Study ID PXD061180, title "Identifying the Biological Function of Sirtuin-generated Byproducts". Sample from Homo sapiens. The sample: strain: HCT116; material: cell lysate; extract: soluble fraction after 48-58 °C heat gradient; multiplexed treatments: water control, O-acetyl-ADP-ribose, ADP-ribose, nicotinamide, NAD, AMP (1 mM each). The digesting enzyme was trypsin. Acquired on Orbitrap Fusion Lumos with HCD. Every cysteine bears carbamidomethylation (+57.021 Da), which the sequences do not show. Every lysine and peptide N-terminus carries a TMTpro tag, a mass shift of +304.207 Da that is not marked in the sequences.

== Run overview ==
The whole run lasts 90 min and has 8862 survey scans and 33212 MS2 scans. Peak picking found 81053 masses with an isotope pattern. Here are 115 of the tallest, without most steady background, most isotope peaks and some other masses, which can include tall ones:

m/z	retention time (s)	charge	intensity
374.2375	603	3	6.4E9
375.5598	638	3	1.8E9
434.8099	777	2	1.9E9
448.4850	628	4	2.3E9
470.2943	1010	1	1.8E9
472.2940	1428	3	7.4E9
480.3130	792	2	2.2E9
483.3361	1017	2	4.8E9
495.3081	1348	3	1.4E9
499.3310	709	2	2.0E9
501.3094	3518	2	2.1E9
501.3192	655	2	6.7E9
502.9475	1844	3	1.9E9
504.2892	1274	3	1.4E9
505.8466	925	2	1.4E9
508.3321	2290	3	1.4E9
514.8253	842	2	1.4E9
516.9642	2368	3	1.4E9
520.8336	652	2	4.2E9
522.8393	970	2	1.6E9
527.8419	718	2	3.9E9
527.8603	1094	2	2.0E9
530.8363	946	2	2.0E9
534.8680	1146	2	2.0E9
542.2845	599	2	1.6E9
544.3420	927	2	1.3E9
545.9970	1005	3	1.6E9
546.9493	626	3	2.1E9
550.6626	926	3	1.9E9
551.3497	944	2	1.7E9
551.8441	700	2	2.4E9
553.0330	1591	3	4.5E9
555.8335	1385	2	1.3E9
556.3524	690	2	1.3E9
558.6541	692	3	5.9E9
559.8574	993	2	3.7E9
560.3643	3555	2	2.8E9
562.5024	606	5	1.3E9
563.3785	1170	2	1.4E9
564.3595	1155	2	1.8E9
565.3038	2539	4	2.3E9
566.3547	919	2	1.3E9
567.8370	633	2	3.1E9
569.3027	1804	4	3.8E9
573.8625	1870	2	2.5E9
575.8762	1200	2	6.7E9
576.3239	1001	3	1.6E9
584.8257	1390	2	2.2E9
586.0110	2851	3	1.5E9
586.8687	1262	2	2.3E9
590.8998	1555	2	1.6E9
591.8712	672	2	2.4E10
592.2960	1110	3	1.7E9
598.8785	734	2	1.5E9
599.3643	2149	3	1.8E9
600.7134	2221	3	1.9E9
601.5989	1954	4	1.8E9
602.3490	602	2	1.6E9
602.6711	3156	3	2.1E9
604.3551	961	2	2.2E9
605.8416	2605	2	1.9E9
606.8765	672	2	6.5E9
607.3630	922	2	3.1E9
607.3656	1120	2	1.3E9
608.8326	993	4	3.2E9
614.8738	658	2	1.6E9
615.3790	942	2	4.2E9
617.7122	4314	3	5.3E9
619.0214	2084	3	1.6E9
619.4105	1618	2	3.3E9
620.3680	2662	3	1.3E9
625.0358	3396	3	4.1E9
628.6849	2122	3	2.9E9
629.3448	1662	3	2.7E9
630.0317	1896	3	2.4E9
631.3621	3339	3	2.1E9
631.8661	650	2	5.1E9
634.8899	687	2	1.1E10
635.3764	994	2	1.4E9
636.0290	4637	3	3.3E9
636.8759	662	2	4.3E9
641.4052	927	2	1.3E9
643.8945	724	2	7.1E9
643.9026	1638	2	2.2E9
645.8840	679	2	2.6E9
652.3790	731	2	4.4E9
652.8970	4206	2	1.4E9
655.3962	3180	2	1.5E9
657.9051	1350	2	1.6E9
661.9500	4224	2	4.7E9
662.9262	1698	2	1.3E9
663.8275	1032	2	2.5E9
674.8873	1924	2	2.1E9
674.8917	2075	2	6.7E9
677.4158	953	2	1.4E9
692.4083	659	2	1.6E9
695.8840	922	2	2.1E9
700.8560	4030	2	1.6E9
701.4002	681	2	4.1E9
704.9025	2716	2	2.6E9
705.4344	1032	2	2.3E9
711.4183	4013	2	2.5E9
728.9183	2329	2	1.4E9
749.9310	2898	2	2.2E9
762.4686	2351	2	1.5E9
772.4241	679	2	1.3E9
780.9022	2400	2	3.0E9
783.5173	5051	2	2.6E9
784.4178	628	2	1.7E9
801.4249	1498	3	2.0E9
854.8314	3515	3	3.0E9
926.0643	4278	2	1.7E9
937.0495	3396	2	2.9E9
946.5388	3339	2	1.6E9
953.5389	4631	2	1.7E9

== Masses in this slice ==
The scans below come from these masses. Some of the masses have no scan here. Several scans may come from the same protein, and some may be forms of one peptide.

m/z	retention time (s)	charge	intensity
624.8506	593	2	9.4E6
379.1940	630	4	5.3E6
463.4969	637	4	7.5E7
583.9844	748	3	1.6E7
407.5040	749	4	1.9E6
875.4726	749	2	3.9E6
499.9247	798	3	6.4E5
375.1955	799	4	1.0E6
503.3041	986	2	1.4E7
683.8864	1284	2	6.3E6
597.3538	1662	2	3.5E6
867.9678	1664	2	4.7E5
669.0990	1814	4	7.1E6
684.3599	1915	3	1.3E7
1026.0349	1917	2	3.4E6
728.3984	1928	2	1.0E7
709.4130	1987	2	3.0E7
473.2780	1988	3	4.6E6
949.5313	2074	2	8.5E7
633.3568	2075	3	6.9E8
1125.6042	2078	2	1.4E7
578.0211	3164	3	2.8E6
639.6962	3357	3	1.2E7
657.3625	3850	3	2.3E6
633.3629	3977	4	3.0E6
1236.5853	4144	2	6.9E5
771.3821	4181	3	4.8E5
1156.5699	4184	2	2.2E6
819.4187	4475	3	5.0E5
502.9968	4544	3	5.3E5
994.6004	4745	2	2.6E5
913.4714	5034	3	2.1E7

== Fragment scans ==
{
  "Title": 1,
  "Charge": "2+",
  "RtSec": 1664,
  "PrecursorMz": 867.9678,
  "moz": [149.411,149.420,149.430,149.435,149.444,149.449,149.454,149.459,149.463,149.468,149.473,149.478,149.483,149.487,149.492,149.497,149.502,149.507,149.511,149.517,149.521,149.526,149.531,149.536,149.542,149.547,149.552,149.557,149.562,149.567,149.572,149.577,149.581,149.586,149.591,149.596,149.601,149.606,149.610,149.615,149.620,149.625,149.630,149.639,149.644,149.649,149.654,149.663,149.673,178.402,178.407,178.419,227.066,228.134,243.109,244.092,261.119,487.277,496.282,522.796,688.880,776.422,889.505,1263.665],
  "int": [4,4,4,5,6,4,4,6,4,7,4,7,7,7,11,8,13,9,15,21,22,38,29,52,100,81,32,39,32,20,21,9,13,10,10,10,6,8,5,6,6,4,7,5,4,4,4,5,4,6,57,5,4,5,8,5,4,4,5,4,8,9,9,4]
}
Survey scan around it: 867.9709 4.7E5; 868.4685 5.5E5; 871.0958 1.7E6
Peaks accounted for:
y2-H2O+	243.109
y2-NH3+	244.092
y2+	261.119
b5+	776.422
b6+	889.505
Likeliest peptide: GQASQITASNLVQN
How sure: 35%
Alternatives: -
From: DNA replication complex GINS protein PSF3 (GINS3, Q9BRX5), if the peptide is right

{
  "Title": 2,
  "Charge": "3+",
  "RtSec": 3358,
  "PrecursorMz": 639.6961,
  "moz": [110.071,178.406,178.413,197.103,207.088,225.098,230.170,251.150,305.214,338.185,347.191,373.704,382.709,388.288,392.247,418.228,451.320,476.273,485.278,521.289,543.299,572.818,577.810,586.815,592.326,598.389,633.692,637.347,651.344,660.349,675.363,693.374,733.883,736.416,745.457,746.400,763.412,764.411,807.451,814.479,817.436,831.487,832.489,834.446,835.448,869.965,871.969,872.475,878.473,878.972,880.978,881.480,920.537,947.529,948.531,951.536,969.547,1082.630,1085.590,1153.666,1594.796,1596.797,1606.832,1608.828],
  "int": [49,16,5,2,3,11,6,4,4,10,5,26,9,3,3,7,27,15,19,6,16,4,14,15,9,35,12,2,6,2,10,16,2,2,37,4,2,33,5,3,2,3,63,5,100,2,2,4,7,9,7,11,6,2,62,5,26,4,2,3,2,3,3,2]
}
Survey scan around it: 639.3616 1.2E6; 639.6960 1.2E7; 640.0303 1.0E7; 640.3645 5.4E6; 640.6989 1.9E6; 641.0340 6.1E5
Peaks accounted for:
immonium H	110.071
int HS-CO	197.103
int HS-H2O	207.088
int HS	225.098
int IH	251.150
tag ion	305.214
int IHS	338.185
b1+	392.247
y1+	451.320
y5-H2O++	476.273
y5++	485.278
b2+	521.289
b8++	543.299
b9-H2O++	577.810
b9++	586.815
b3+	592.326
y2+	598.389
prec-H2O+++	633.692
b10-H2O++	651.344
b10++	660.349
b4-H2O+	675.363
b4+	693.374
b11++	733.883
a5+	736.416
y3+	745.457
b5-H2O+	746.400
b5+	764.411
a6+	807.451
y4-H2O+	814.479
b6-H2O+	817.436
y4+	832.489
b6+	835.448
a7+	920.537
b7+	948.531
y5-H2O+	951.536
y5+	969.547
y6+	1082.630
b8+	1085.590
y7+	1153.666
Likeliest peptide: SEATAAIHSFFK
How sure: 99%
Alternatives: -
From: Asparaginyl-tRNA synthetase (NARS2, Q96I59)

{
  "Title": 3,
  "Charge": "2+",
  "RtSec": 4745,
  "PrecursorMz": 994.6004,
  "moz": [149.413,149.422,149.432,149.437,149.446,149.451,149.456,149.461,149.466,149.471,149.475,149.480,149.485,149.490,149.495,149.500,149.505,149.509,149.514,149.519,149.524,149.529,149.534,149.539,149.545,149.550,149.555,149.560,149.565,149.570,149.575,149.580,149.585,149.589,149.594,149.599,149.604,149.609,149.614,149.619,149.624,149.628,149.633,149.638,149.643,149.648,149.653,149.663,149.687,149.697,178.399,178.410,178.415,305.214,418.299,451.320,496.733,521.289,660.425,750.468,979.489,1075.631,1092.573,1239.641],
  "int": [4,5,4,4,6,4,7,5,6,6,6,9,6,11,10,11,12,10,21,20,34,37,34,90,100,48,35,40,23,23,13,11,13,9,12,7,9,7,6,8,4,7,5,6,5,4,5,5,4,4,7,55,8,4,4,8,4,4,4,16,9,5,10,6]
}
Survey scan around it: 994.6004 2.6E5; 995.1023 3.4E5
Peaks accounted for:
tag ion	305.214
b1+	418.299
y1+	451.320
b3+	660.425
y7+	1075.631
Likeliest peptide: LLEGPVPEEVGLK
How sure: 90%
Alternatives: -
From: Protein AHNAK2 (AHNAK2, Q8IVF2)

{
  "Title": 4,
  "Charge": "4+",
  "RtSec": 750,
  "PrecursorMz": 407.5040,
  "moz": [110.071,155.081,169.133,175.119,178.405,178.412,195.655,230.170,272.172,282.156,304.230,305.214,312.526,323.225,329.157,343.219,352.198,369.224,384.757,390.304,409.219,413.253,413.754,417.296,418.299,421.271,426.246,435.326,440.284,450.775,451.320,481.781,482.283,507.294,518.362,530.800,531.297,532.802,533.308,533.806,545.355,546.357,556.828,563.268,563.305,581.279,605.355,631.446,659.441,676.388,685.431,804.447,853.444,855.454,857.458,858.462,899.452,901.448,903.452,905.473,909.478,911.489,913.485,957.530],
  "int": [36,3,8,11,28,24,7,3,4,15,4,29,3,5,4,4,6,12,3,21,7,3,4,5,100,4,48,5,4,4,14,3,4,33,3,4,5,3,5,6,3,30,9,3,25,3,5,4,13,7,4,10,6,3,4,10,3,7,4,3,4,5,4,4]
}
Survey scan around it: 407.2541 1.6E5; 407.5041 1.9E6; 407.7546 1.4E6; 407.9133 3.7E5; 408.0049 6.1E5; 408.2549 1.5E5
Peaks accounted for:
immonium H	110.071
tag ion	305.214
int GDR	329.157
y3++	343.219
a1+	390.304
b1+	418.299
y4++	421.271
y1+	451.320
y6++	507.294
y7++	556.828
y8++	605.355
y3+	685.431
Likeliest peptide: LPVGDRPHK
How sure: 99%
Alternatives: -
From: Zinc finger protein 3 (ZNF3, P17036)

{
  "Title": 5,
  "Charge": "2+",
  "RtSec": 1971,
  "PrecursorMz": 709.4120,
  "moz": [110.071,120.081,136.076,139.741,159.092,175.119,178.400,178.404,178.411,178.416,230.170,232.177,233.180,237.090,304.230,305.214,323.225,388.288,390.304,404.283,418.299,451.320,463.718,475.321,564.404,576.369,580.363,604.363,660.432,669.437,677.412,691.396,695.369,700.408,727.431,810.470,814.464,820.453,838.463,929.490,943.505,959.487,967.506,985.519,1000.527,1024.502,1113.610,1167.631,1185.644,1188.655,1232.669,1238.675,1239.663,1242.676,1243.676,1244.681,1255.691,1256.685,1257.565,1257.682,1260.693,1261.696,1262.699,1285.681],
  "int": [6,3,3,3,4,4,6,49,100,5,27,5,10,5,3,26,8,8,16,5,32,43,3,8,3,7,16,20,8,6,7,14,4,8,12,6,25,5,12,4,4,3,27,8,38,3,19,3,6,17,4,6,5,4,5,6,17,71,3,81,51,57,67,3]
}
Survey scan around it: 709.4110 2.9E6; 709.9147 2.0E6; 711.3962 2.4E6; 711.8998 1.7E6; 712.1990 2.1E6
Peaks accounted for:
immonium F	120.081
tag ion	305.214
a1+	390.304
b1+	418.299
y1+	451.320
b2+	475.321
a3+	576.369
y2+	580.363
b3+	604.363
b4+	691.396
prec-H2O++	700.408
y3+	727.431
a5+	810.470
y4+	814.464
b5-H2O+	820.453
b5+	838.463
y5+	943.505
b6+	967.506
y6+	1000.527
Likeliest peptide: LGESFEK
How sure: 99%
Alternatives: -
From: ELL-associated factor 1 (EAF1, Q96JC9) (or a close relative)

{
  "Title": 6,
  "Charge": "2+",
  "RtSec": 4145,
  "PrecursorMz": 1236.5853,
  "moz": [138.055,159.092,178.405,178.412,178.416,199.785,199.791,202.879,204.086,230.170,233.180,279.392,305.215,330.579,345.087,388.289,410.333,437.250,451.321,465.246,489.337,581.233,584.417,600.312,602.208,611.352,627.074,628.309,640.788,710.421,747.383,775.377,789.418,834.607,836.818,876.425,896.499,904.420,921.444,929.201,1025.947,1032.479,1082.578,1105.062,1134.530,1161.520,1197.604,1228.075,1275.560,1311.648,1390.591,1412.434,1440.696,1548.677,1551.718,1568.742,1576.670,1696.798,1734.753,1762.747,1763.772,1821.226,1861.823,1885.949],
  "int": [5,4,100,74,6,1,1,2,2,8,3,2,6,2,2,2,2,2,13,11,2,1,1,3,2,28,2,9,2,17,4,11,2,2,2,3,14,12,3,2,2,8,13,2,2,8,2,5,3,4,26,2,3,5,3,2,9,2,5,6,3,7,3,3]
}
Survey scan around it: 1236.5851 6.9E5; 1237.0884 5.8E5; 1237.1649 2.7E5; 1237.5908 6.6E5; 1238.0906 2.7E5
Peaks accounted for:
immonium W	159.092
tag ion	305.215
a1+	437.250
y1+	451.321
b1+	465.246
a2+	600.312
y2+	611.352
b2+	628.309
y3+	710.421
a3+	747.383
b3+	775.377
a4+	876.425
y4+	896.499
b4+	904.420
b5+	1032.479
y5+	1082.578
b6+	1161.520
y6+	1197.604
prec-NH3++	1228.075
b7+	1275.560
y7+	1311.648
b8+	1390.591
y8+	1440.696
a9+	1548.677
y9-NH3+	1551.718
y9+	1568.742
b9+	1576.670
a10+	1734.753
b10+	1762.747
b11+	1861.823
Likeliest peptide: CYFEQENDWWVCK
How sure: 99%
Alternatives: -
From: Actin-related protein 2/3 complex subunit 1B (ARPC1B, O15143)

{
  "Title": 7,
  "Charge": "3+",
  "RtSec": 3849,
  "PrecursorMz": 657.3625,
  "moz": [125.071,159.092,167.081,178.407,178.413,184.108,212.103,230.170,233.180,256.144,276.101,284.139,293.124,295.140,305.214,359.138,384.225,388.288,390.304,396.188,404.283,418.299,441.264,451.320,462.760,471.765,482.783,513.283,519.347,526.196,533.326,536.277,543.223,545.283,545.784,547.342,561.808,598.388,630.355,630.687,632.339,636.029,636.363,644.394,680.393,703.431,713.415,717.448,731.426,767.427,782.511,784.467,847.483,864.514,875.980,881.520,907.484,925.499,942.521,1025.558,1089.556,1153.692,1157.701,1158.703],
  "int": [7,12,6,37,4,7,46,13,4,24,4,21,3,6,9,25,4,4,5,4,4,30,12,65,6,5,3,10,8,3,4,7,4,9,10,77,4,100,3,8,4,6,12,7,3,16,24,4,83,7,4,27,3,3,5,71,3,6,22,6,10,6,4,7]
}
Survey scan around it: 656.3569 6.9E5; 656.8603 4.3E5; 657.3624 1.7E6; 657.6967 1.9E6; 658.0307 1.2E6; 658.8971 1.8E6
Peaks accounted for:
immonium W	159.092
int PN-CO	184.108
int PN	212.103
int PW-CO	256.144
int PW	284.139
tag ion	305.214
int PNM[Oxidation]	359.138
y3-NH3++	384.225
a1+	390.304
int PSPN	396.188
b1+	418.299
y4++	441.264
y1+	451.320
a2+	519.347
int PSPNM[Oxidation]	543.223
b2+	547.342
y2+	598.388
prec-CH4SO+++	636.029
prec-CH4SO+++ 13C	636.363
b3+	644.394
a4+	703.431
b4-H2O+	713.415
b4+	731.426
y3+	784.467
y4+	881.520
b6-NH3+	925.499
b6+	942.521
b7-CH4SO+	1025.558
b7+	1089.556
Likeliest peptide: LEPSPNM[Oxidation]PWFK
How sure: 99%
Alternatives: -
From: Elongation factor 1-alpha 2 (EEF1A2, Q05639)

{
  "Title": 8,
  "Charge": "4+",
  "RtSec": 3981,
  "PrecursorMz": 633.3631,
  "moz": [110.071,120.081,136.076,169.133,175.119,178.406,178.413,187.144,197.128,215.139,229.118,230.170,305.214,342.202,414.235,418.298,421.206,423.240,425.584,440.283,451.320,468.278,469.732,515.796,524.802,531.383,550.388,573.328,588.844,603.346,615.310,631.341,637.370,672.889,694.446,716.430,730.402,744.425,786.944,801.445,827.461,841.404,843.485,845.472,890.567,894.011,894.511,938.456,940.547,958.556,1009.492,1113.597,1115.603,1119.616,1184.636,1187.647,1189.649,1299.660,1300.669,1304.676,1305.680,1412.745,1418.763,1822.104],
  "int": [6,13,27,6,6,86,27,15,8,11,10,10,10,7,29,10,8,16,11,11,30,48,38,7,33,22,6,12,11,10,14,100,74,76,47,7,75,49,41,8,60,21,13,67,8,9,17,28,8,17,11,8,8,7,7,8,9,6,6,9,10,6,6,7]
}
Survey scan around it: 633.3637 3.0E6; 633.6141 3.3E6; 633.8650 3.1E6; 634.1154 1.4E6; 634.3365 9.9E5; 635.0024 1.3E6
Peaks accounted for:
immonium H	110.071
immonium F	120.081
immonium Y	136.076
int IT-CO	187.144
int IT-H2O	197.128
int IT	215.139
int ID	229.118
tag ion	305.214
int IID	342.202
a1+	440.283
y1+	451.320
b1+	468.278
y7++	588.844
a2+	603.346
b2+	631.341
y8++	637.370
y9++	672.889
y3-NH3+	694.446
a3+	716.430
y10++	730.402
b3+	744.425
y11++	786.944
b4-H2O+	827.461
y12++	843.485
b4+	845.472
y13++	894.011
y13++ 13C	894.511
b5-H2O+	940.547
b5+	958.556
Likeliest peptide: YYITIIDAPGHRDFIK
How sure: 99%
Alternatives: -
From: Elongation factor 1-alpha 2 (EEF1A2, Q05639)

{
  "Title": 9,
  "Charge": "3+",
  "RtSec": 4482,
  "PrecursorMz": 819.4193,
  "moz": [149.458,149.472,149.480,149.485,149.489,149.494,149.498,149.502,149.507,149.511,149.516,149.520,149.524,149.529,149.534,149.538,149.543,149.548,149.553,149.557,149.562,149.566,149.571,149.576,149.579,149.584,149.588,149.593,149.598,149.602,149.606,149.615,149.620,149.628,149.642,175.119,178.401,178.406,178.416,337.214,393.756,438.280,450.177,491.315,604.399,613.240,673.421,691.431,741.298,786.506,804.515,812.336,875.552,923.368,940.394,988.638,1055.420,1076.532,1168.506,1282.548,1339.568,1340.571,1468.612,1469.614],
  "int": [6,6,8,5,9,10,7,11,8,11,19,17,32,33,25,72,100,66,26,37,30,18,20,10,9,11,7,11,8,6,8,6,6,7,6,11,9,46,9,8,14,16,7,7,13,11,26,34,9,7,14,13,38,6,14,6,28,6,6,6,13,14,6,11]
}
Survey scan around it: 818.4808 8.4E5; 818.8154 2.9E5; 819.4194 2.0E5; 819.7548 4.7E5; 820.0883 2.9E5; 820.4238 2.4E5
Peaks accounted for:
y1+	175.119
y3+	450.177
b2+	491.315
b3+	604.399
y4+	613.240
b4-H2O+	673.421
b4+	691.431
y5+	741.298
b5-H2O+	786.506
b5+	804.515
y6+	812.336
b6+	875.552
y7-NH3+	923.368
y7+	940.394
b7+	988.638
y8+	1055.420
y9+	1168.506
y10+	1282.548
y11+	1339.568
y11+ 13C	1340.571
y12+	1468.612
y12+ 13C	1469.614
Likeliest peptide: SVLSIALEGNIDQAQYCDR
How sure: 99%
Alternatives: -
From: Ubiquitin carboxyl-terminal hydrolase 24 (USP24, Q9UPU5)

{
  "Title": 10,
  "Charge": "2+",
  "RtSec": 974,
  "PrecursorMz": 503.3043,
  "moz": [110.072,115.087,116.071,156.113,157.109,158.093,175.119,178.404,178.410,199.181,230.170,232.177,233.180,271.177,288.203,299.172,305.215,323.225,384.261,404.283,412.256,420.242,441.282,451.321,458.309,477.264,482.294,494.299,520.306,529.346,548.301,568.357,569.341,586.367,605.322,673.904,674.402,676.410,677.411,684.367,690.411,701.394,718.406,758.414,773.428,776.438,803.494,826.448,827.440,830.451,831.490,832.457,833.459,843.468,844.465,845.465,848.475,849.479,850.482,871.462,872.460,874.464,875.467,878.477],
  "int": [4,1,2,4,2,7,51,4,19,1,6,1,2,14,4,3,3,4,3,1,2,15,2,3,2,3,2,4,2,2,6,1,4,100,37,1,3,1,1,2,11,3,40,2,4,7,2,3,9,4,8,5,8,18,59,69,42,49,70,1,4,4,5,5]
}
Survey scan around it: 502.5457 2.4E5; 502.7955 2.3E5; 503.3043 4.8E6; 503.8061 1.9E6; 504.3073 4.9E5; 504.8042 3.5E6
Peaks accounted for:
y1-H2O+	157.109
y1-NH3+	158.093
y1+	175.119
y2-NH3+	271.177
y2+	288.203
int GAGL	299.172
tag ion	305.215
y3-NH3+	384.261
b1+	420.242
y4-NH3+	441.282
y4+	458.309
b2+	477.264
prec-H2O++	494.299
a3+	520.306
y5+	529.346
b3+	548.301
y6-NH3+	569.341
y6+	586.367
b4+	605.322
a5+	690.411
b5+	718.406
a6+	803.494
b6+	831.490
Likeliest peptide: DGAGLLR
How sure: 99%
Alternatives: -
From: Citramalyl-CoA lyase, mitochondrial (CLYBL, Q8N0X4)

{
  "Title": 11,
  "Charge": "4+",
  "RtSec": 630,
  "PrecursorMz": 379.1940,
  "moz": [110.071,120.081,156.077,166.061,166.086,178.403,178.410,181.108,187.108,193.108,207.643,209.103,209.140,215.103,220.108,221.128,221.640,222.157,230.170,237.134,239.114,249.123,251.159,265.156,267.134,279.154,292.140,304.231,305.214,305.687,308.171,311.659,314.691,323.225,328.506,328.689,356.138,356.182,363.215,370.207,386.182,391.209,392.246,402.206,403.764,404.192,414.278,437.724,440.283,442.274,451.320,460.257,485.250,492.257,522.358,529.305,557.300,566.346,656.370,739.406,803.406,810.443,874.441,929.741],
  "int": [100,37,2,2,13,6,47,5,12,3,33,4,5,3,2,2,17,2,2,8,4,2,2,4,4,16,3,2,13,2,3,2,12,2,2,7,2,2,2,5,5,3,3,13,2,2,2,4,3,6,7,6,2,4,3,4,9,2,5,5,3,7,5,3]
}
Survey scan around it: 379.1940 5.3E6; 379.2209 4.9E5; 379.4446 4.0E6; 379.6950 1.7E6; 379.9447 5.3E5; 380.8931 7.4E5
Peaks accounted for:
immonium H	110.071
immonium F	120.081
y1+	166.086
int AH-CO	181.108
int DV-CO	187.108
int AH	209.103
int HV-CO	209.140
int DV	215.103
b1++	221.640
int HV	237.134
int HT	239.114
y2-H2O+	249.123
y2+	267.134
b2++	279.154
tag ion	305.214
int AHV	308.171
y5-H2O++	311.659
b3++	328.689
int M[Oxidation]AH	356.138
y6++	356.182
y3-H2O+	386.182
b4++	402.206
y3+	404.192
a1+	414.278
b5++	437.724
b1+	442.274
y4-H2O+	485.250
a2+	529.305
b2+	557.300
b3+	656.370
b4-CH4SO+	739.406
b4+	803.406
b5-CH4SO+	810.443
b5+	874.441
Likeliest peptide: HDVM[Oxidation]AHVHTF
How sure: 99%
Alternatives: -
From: Adenylosuccinate lyase (ADSL, P30566)

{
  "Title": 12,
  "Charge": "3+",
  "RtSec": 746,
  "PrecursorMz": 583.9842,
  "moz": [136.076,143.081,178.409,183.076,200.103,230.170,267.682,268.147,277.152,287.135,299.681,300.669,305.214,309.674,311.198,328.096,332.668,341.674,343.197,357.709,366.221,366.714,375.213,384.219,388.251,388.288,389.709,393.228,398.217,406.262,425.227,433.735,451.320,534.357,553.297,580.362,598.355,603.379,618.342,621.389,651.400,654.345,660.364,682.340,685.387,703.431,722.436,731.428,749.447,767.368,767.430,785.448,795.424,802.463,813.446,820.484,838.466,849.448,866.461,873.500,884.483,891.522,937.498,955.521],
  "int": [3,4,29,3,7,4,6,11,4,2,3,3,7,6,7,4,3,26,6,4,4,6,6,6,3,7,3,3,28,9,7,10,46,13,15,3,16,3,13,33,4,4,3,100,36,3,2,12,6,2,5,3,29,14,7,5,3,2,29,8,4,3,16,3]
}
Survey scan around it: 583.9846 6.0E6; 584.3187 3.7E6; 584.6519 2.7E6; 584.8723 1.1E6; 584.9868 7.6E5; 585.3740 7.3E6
Peaks accounted for:
int AA	143.081
int AQ	200.103
y2-CH4SO++	267.682
int AQS	287.135
y2++	299.681
tag ion	305.214
y3-CH4SO++	311.198
y3++	343.197
y4-H2O++	398.217
b1+	406.262
y5-H2O++	433.735
y1+	451.320
y2-CH4SO+	534.357
b2+	553.297
y2+	598.355
b3-CH4SO+	618.342
y3-CH4SO+	621.389
a3+	654.345
b3+	682.340
y3+	685.387
b4-CH4SO+	731.428
y4-CH4SO+	749.447
a4+	767.430
b4+	795.424
b5-CH4SO+	802.463
y4+	813.446
y5-CH4SO+	820.484
a5+	838.466
b5+	866.461
b6-CH4SO+	873.500
y5+	884.483
y6-CH4SO+	891.522
b6+	937.498
y6+	955.521
Likeliest peptide: TM[Oxidation]ELAAQSM[Oxidation]K
How sure: 99%
Alternatives: -
From: Charged multivesicular body protein 4a (CHMP4A, Q9BY43)

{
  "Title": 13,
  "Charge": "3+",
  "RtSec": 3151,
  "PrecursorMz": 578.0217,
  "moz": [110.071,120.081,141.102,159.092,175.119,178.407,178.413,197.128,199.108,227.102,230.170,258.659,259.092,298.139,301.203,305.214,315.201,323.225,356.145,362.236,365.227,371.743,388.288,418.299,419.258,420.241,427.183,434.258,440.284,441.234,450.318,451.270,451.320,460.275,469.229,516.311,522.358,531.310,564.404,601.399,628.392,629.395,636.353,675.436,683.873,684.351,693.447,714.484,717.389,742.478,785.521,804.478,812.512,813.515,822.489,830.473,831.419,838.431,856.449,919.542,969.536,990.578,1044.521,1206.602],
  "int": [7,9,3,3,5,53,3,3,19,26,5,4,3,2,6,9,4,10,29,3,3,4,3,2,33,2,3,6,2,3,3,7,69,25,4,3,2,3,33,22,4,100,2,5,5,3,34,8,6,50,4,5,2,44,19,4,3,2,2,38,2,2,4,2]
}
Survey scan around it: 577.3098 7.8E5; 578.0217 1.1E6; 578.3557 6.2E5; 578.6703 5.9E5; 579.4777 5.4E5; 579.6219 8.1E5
Peaks accounted for:
int PE-CO	199.108
int PE	227.102
int EE	259.092
int APE	298.139
tag ion	305.214
int PEE	356.145
b1+	362.236
b2+	419.258
int APEE	427.183
y5-H2O++	451.270
y1+	451.320
y5++	460.275
int PEEI	469.229
b3+	516.311
y2+	564.404
a4+	601.399
b4+	629.395
y3-H2O+	675.436
y3+	693.447
a5+	714.484
b5+	742.478
a6+	785.521
y4-H2O+	804.478
b6+	813.515
y4+	822.489
y5+	919.542
y6+	990.578
Likeliest peptide: GGPILAPEEIK
How sure: 99%
Alternatives: -
From: Protein ECT2 (ECT2, Q9H8V3)

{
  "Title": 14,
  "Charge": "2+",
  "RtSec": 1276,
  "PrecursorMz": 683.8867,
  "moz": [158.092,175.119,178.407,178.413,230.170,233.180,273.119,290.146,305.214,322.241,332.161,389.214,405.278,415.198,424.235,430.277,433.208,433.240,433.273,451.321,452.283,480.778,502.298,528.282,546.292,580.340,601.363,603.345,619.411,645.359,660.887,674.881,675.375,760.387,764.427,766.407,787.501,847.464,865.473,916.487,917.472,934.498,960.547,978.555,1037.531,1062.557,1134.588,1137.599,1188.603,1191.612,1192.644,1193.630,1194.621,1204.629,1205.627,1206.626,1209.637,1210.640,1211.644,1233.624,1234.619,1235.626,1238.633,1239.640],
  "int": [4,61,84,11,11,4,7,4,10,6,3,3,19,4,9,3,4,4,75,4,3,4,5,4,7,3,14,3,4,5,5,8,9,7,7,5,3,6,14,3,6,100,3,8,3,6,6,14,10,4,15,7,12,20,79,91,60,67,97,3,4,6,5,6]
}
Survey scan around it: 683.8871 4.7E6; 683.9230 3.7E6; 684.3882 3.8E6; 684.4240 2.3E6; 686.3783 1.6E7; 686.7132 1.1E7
Peaks accounted for:
y1-NH3+	158.092
y1+	175.119
y2-NH3+	273.119
y2+	290.146
tag ion	305.214
int PAY	332.161
y3+	389.214
a1+	405.278
int PAYT	433.208
b1+	433.273
y4+	502.298
int PAYTL	546.292
b3+	601.363
y5+	603.345
int PAYTLV	645.359
prec-H2O++	674.881
prec-NH3++	675.375
b4+	764.427
y6+	766.407
b5-H2O+	847.464
b5+	865.473
y8-H2O+	916.487
y8-NH3+	917.472
y8+	934.498
b6-H2O+	960.547
b6+	978.555
b8+	1192.644
Likeliest peptide: QPAYTLVDR
How sure: 99%
Alternatives: -
From: Protein jagged-1 (JAG1, P78504)

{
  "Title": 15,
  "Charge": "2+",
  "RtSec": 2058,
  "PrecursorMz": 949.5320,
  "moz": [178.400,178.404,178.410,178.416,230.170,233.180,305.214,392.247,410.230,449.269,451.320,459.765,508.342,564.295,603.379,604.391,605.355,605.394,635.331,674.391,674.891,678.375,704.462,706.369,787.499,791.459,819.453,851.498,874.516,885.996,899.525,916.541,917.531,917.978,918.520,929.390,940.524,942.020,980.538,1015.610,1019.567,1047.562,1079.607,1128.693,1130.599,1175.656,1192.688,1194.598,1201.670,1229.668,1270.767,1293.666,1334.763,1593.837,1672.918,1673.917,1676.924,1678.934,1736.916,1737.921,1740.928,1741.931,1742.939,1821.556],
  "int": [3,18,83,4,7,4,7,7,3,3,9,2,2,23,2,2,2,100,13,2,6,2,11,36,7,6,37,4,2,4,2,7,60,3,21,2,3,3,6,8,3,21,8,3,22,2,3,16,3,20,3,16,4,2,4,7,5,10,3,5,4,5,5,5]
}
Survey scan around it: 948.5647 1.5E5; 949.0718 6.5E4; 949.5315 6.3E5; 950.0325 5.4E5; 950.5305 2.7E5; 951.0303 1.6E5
Peaks accounted for:
tag ion	305.214
b1+	392.247
b2+	449.269
y1+	451.320
y2+	508.342
b3+	564.295
y3+	605.394
b4+	635.331
a5+	678.375
y4+	704.462
b5+	706.369
y5-CH4SO+	787.499
a6+	791.459
b6+	819.453
y5+	851.498
y6-CH4SO+	916.541
prec-CH4SO++	917.531
b7+	918.520
prec-H2O++	940.524
y6+	980.538
y7-CH4SO+	1015.610
a8+	1019.567
b8+	1047.562
y7+	1079.607
y8-CH4SO+	1128.693
b9-CH4SO+	1130.599
y8-NH3+	1175.656
y8+	1192.688
b9+	1194.598
b10-CH4SO+	1229.668
y10-CH4SO+	1270.767
b10+	1293.666
y10+	1334.763
Likeliest peptide: SGDAAIVEM[Oxidation]VPGK
How sure: 99%
Alternatives: -
From: Elongation factor 1-alpha 2 (EEF1A2, Q05639)

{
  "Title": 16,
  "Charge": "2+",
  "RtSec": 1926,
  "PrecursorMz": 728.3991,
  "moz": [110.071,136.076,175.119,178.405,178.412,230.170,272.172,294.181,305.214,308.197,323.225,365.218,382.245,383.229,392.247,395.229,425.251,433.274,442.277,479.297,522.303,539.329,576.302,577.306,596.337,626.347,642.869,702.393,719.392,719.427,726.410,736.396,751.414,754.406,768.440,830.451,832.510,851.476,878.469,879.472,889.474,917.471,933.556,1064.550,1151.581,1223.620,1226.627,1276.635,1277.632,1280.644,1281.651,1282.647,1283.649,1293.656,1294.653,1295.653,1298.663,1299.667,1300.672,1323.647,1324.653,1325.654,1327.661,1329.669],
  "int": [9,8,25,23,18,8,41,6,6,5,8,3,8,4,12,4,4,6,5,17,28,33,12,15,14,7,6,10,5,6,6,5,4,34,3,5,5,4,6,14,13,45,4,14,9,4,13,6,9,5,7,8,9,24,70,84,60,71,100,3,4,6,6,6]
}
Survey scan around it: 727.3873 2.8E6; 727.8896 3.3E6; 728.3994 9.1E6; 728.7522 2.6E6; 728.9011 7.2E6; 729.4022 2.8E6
Peaks accounted for:
immonium Y	136.076
y1+	175.119
tag ion	305.214
int PPL	308.197
int PPLG	365.218
b1+	392.247
y4-NH3+	425.251
y4+	442.277
y5-NH3+	522.303
y5+	539.329
b3+	626.347
y6+	702.393
prec-H2O++	719.392
a4+	726.410
b4-H2O+	736.396
b4+	754.406
y7+	830.451
a5+	889.474
b5+	917.471
y9+	1064.550
Likeliest peptide: SFSQYPPLGR
How sure: 99%
Alternatives: -
From: Elongation factor 1-alpha 2 (EEF1A2, Q05639)

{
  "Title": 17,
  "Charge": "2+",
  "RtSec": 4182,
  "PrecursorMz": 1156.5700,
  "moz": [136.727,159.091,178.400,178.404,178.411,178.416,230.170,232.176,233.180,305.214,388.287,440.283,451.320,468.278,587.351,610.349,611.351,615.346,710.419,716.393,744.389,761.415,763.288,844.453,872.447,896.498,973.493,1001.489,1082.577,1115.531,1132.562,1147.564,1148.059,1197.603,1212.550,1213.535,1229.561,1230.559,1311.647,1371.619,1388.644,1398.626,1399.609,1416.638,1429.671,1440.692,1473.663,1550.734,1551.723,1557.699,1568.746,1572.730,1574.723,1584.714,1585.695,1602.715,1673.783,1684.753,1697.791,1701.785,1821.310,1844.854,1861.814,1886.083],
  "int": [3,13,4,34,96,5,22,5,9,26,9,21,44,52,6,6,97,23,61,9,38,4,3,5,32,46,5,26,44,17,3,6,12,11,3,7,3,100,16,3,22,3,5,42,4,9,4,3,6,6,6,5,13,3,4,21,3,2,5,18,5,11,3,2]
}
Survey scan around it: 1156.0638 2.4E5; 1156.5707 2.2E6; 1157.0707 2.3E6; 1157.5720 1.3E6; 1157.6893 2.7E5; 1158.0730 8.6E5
Relative to scan 6, the neutral mass is about 160.03 Da lighter. Recurring here: that scan's y2+, y3+, y4+, y5+, y6+, y7+, y8+ and y9+. Shifted by that mass: that scan's b2+ to 468.278 (b1+ here), b3+ to 615.346 (b2+ here), b4+ to 744.389 (b3+ here), b5+ to 872.447 (b4+ here), b6+ to 1001.489 (b5+ here).
Peaks accounted for:
immonium W	159.091
tag ion	305.214
a1+	440.283
y1+	451.320
b1+	468.278
a2+	587.351
y2+	611.351
b2+	615.346
y3+	710.419
a3+	716.393
b3+	744.389
a4+	844.453
b4+	872.447
y4+	896.498
a5+	973.493
b5+	1001.489
y5+	1082.577
b6+	1115.531
prec-H2O++	1147.564
prec-NH3++	1148.059
y6+	1197.603
b7-H2O+	1212.550
b7-NH3+	1213.535
b7+	1230.559
y7+	1311.647
a8+	1388.644
b8-H2O+	1398.626
b8-NH3+	1399.609
b8+	1416.638
y8+	1440.692
y9-H2O+	1550.734
y9-NH3+	1551.723
y9+	1568.746
a9+	1574.723
b9-H2O+	1584.714
b9-NH3+	1585.695
b9+	1602.715
a10+	1673.783
b10-NH3+	1684.753
y10+	1697.791
b10+	1701.785
y11+	1844.854
b11+	1861.814
Likeliest peptide: YFEQENDWWVCK
How sure: 99%
Alternatives: -
From: Actin-related protein 2/3 complex subunit 1B (ARPC1B, O15143)

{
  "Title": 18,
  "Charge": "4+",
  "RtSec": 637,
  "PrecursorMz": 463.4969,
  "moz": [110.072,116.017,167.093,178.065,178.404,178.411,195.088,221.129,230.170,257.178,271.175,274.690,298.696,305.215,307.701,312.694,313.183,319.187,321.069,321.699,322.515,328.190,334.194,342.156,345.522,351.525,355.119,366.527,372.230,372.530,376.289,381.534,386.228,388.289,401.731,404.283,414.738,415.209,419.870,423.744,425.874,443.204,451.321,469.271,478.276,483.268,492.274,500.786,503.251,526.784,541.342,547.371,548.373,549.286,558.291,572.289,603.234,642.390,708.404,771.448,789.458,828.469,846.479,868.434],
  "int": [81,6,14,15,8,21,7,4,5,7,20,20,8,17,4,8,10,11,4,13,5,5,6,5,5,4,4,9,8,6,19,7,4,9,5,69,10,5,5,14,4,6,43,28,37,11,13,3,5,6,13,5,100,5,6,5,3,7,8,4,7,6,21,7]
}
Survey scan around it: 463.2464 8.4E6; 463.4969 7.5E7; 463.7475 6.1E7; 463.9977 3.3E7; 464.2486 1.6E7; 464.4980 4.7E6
Peaks accounted for:
immonium H	110.072
int GH-CO	167.093
int GH	195.088
b2++	271.175
y2++	274.690
tag ion	305.215
b3-H2O++	312.694
int CC	321.069
b3++	321.699
int FGH	342.156
int GHC	355.119
a1+	376.289
b4-H2O++	386.228
b1+	404.283
b5-H2O++	414.738
b5++	423.744
int HTFG	443.204
y1+	451.321
b6-H2O++	483.268
b6++	492.274
y5++	503.251
b2+	541.342
y2+	548.373
b7++	572.289
b3+	642.390
y3+	708.404
b4-H2O+	771.448
b4+	789.458
b5-H2O+	828.469
b5+	846.479
y4+	868.434
Likeliest peptide: VHTFGHCCPK
How sure: 99%
Alternatives: -
From: Adenylosuccinate lyase (ADSL, P30566)

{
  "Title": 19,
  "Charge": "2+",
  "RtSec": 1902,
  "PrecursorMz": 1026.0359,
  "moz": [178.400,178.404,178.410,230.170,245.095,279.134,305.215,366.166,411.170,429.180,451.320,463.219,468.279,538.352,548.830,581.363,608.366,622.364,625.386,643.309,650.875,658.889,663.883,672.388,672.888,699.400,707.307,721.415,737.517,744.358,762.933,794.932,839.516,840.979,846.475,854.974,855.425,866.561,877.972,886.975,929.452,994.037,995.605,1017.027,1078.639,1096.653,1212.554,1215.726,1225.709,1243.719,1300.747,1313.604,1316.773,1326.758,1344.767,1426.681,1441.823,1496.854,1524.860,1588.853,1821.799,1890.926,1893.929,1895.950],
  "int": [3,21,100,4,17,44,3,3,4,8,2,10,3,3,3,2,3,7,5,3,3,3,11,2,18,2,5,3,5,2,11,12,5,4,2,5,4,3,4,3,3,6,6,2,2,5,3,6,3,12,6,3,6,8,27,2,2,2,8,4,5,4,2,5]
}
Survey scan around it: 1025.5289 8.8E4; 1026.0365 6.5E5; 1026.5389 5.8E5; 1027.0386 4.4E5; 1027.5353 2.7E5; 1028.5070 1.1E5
Peaks accounted for:
y2+	279.134
tag ion	305.215
y3+	366.166
int PM[Oxidation]PS	429.180
y4+	463.219
y6-CH4SO+	643.309
b6-H2O++	663.883
b6++	672.888
y6+	707.307
b7++	721.415
b1+	737.517
y7-CH4SO+	744.358
b8++	794.932
b2+	866.561
b10-H2O++	877.972
b10++	886.975
prec-CH4SO++	994.037
b3+	995.605
prec-H2O++	1017.027
b4-H2O+	1078.639
b4+	1096.653
a5+	1215.726
b5-H2O+	1225.709
b5+	1243.719
a6+	1316.773
b6-H2O+	1326.758
b6+	1344.767
b7+	1441.823
b8-CH4SO+	1524.860
b8+	1588.853
Likeliest peptide: KEETFTPM[Oxidation]PSPY
How sure: 99%
Alternatives: -
From: DNA replication complex GINS protein PSF2 (GINS2, Q9Y248)

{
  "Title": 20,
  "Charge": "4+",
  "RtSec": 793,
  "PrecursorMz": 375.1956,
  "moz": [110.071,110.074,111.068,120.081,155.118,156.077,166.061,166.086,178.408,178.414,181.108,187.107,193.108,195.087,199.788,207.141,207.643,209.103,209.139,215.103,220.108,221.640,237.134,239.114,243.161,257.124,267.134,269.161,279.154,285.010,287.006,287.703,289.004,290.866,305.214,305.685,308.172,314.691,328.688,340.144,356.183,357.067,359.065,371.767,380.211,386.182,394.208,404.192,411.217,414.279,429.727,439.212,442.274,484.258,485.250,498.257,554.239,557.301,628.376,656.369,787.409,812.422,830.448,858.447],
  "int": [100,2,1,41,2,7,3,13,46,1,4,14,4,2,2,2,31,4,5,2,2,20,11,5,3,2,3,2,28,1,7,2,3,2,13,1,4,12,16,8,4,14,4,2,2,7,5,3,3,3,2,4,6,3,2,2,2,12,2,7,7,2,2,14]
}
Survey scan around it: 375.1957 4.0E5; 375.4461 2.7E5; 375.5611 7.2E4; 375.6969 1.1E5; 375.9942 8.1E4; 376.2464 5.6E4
Against scan 11, the neutral mass is about 15.99 Da lighter. Recurring here: scan 11's b2+, b2++, b3+, b3++, y1+, y2+, y3+ and y6++. Moved by the same mass, divided by the ion's charge: scan 11's b4+ to 787.409, b4++ to 394.208, b5+ to 858.447, b5++ to 429.727.
Peaks accounted for:
immonium H	110.071
immonium F	120.081
y1+	166.086
int AH-CO	181.108
int DV-CO	187.107
int AH	209.103
int HV-CO	209.139
int DV	215.103
b1++	221.640
int HV	237.134
int HT	239.114
y2+	267.134
b2++	279.154
tag ion	305.214
int AHV	308.172
b3++	328.688
int MAH	340.144
y6++	356.183
y3-H2O+	386.182
b4++	394.208
y3+	404.192
b8+++	411.217
a1+	414.279
b5++	429.727
int VMAH	439.212
b1+	442.274
y4-H2O+	485.250
b6++	498.257
b2+	557.301
a3+	628.376
b3+	656.369
b4+	787.409
a5+	830.448
b5+	858.447
Likeliest peptide: HDVMAHVHTF
How sure: 99%
Alternatives: -
From: Adenylosuccinate lyase (ADSL, P30566)

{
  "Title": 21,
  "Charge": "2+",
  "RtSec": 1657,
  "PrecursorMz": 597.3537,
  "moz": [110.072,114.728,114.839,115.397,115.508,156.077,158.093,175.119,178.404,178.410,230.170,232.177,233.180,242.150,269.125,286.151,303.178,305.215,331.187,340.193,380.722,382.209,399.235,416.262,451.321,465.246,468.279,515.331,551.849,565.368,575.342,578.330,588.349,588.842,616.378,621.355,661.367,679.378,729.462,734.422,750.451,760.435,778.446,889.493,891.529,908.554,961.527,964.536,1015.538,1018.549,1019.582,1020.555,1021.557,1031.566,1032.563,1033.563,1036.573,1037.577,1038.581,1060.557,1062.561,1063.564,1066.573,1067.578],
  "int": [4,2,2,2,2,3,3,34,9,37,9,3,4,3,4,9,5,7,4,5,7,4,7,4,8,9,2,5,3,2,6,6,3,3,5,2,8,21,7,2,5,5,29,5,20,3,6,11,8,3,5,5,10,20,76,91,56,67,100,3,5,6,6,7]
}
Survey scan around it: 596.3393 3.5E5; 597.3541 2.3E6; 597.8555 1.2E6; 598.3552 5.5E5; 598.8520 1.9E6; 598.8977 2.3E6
Peaks accounted for:
y1-NH3+	158.093
y1+	175.119
y2-NH3+	286.151
y2+	303.178
tag ion	305.215
y3-NH3+	399.235
y3+	416.262
b1+	465.246
y4+	515.331
b2+	578.330
prec-H2O++	588.349
prec-NH3++	588.842
y5+	616.378
b3-H2O+	661.367
b3+	679.378
y6+	729.462
a4+	750.451
b4-H2O+	760.435
b4+	778.446
b5+	891.529
b6+	1019.582
Likeliest peptide: CLTVLQR
How sure: 99%
Alternatives: -
From: WD repeat-containing protein 41 (WDR41, Q9HAD4)

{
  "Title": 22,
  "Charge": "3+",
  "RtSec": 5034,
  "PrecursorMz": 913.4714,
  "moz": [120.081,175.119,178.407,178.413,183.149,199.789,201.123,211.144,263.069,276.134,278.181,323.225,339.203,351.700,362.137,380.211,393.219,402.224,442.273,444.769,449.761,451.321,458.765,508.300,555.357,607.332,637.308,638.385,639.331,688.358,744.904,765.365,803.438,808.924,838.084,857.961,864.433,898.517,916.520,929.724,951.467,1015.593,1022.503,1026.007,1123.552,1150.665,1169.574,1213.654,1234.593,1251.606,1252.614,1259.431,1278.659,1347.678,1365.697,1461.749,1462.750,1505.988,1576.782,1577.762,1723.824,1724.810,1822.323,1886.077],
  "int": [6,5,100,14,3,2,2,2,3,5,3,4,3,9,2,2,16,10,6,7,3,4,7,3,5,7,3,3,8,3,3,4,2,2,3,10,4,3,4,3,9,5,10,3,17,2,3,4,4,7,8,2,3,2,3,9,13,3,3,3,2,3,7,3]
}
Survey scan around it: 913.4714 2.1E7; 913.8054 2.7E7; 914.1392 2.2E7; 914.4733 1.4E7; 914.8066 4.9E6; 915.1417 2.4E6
Peaks accounted for:
immonium F	120.081
y1+	175.119
int PL-CO	183.149
int PL	211.144
int M[Oxidation]D	263.069
b2++	278.181
int PLQ	339.203
b3++	351.700
int VM[Oxidation]D	362.137
b4-H2O++	393.219
b4++	402.224
b1+	442.273
b5-H2O++	449.761
b5++	458.765
b6++	508.300
b2+	555.357
y4+	637.308
b8++	639.331
y5+	765.365
b4+	803.438
y6+	864.433
b5-H2O+	898.517
b5+	916.520
y7+	951.467
b6+	1015.593
y8+	1022.503
y9+	1123.552
b8-CH4SO+	1213.654
y10-NH3+	1234.593
y10+	1251.606
y10+ 13C	1252.614
y11-NH3+	1347.678
y12+	1461.749
y12+ 13C	1462.750
y13+	1576.782
Likeliest peptide: HLM[Oxidation]TLVM[Oxidation]DPLQTASVQWFER
How sure: 99%
Alternatives: -
From: Adenylosuccinate lyase (ADSL, P30566)

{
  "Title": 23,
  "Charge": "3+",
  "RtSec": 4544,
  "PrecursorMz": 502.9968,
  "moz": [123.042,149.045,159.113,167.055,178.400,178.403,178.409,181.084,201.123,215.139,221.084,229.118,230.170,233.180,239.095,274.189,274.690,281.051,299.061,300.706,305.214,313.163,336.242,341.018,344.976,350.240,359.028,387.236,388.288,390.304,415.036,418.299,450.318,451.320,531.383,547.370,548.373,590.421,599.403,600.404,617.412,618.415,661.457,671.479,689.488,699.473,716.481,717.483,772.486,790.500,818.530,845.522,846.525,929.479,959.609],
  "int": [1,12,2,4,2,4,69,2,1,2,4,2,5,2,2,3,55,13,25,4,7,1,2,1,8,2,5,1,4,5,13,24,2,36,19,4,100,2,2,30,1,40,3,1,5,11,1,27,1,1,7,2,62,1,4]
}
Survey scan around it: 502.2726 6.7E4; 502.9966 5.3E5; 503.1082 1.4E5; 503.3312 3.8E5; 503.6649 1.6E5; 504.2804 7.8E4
Peaks accounted for:
int LS	201.123
int VE	229.118
y2++	274.690
tag ion	305.214
y4-NH3++	387.236
a1+	390.304
b1+	418.299
y1+	451.320
b2+	531.383
y2+	548.373
a3+	590.421
b3-H2O+	600.404
b3+	618.415
y3+	661.457
a4+	689.488
b4-H2O+	699.473
b4+	717.483
y4-H2O+	772.486
y4+	790.500
a5+	818.530
b5+	846.525
b6+	959.609
Likeliest peptide: ILSVELPK
How sure: 99%
Alternatives: -
From: DNA replication complex GINS protein PSF3 (GINS3, Q9BRX5)

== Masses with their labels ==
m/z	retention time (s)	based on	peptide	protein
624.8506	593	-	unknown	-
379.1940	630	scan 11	HDVM[Oxidation]AHVHTF	ADSL
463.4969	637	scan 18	VHTFGHCCPK	ADSL
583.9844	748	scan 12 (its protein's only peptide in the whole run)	TM[Oxidation]ELAAQSM[Oxidation]K	CHMP4A (rests on one peptide)
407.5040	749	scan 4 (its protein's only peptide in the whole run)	LPVGDRPHK	ZNF3 (rests on one peptide)
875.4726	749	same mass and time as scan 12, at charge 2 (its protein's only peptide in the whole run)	TM[Oxidation]ELAAQSM[Oxidation]K	CHMP4A (rests on one peptide)
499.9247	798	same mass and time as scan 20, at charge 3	HDVMAHVHTF	ADSL
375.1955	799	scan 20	HDVMAHVHTF	ADSL
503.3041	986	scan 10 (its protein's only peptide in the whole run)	DGAGLLR	CLYBL (rests on one peptide)
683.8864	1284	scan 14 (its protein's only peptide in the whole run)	QPAYTLVDR	JAG1 (rests on one peptide)
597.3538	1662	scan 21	CLTVLQR	WDR41
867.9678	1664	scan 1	GQASQITASNLVQN (only a guess)	GINS3, if the peptide is right
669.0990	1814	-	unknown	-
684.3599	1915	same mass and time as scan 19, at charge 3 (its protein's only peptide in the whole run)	KEETFTPM[Oxidation]PSPY	GINS2 (rests on one peptide)
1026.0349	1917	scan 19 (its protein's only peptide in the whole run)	KEETFTPM[Oxidation]PSPY	GINS2 (rests on one peptide)
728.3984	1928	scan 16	SFSQYPPLGR	EEF1A2
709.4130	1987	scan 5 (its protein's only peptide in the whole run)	LGESFEK	EAF1 (or a close relative) (rests on one peptide)
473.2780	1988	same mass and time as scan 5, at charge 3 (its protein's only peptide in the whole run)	LGESFEK	EAF1 (or a close relative) (rests on one peptide)
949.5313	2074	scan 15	SGDAAIVEM[Oxidation]VPGK	EEF1A2
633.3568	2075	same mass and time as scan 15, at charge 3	SGDAAIVEM[Oxidation]VPGK	EEF1A2
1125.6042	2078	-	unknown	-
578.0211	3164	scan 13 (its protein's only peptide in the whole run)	GGPILAPEEIK	ECT2 (rests on one peptide)
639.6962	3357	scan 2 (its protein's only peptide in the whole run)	SEATAAIHSFFK	NARS2 (rests on one peptide)
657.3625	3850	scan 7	LEPSPNM[Oxidation]PWFK	EEF1A2
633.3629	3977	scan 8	YYITIIDAPGHRDFIK	EEF1A2
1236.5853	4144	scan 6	CYFEQENDWWVCK	ARPC1B
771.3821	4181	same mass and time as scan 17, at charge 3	YFEQENDWWVCK	ARPC1B
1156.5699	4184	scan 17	YFEQENDWWVCK	ARPC1B
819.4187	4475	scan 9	SVLSIALEGNIDQAQYCDR	USP24
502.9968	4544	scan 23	ILSVELPK	GINS3
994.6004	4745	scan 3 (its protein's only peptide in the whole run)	LLEGPVPEEVGLK	AHNAK2 (rests on one peptide)
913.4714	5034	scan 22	HLM[Oxidation]TLVM[Oxidation]DPLQTASVQWFER	ADSL

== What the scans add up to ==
- Scans 6 and 17: 2 peptides of Actin-related protein 2/3 complex subunit 1B (ARPC1B, O15143). These scans cover residues 123-135 of its 372 residues.
- Scans 7, 8, 15 and 16: 4 peptides of Elongation factor 1-alpha 2 (EEF1A2, Q05639). These scans cover residues 85-100, 202-212, 396-408 and 414-423 of its 463 residues.
- Scans 11, 18, 20 and 22: 3 peptides of Adenylosuccinate lyase (ADSL, P30566). These scans cover residues 86-101 and 310-329 of its 484 residues.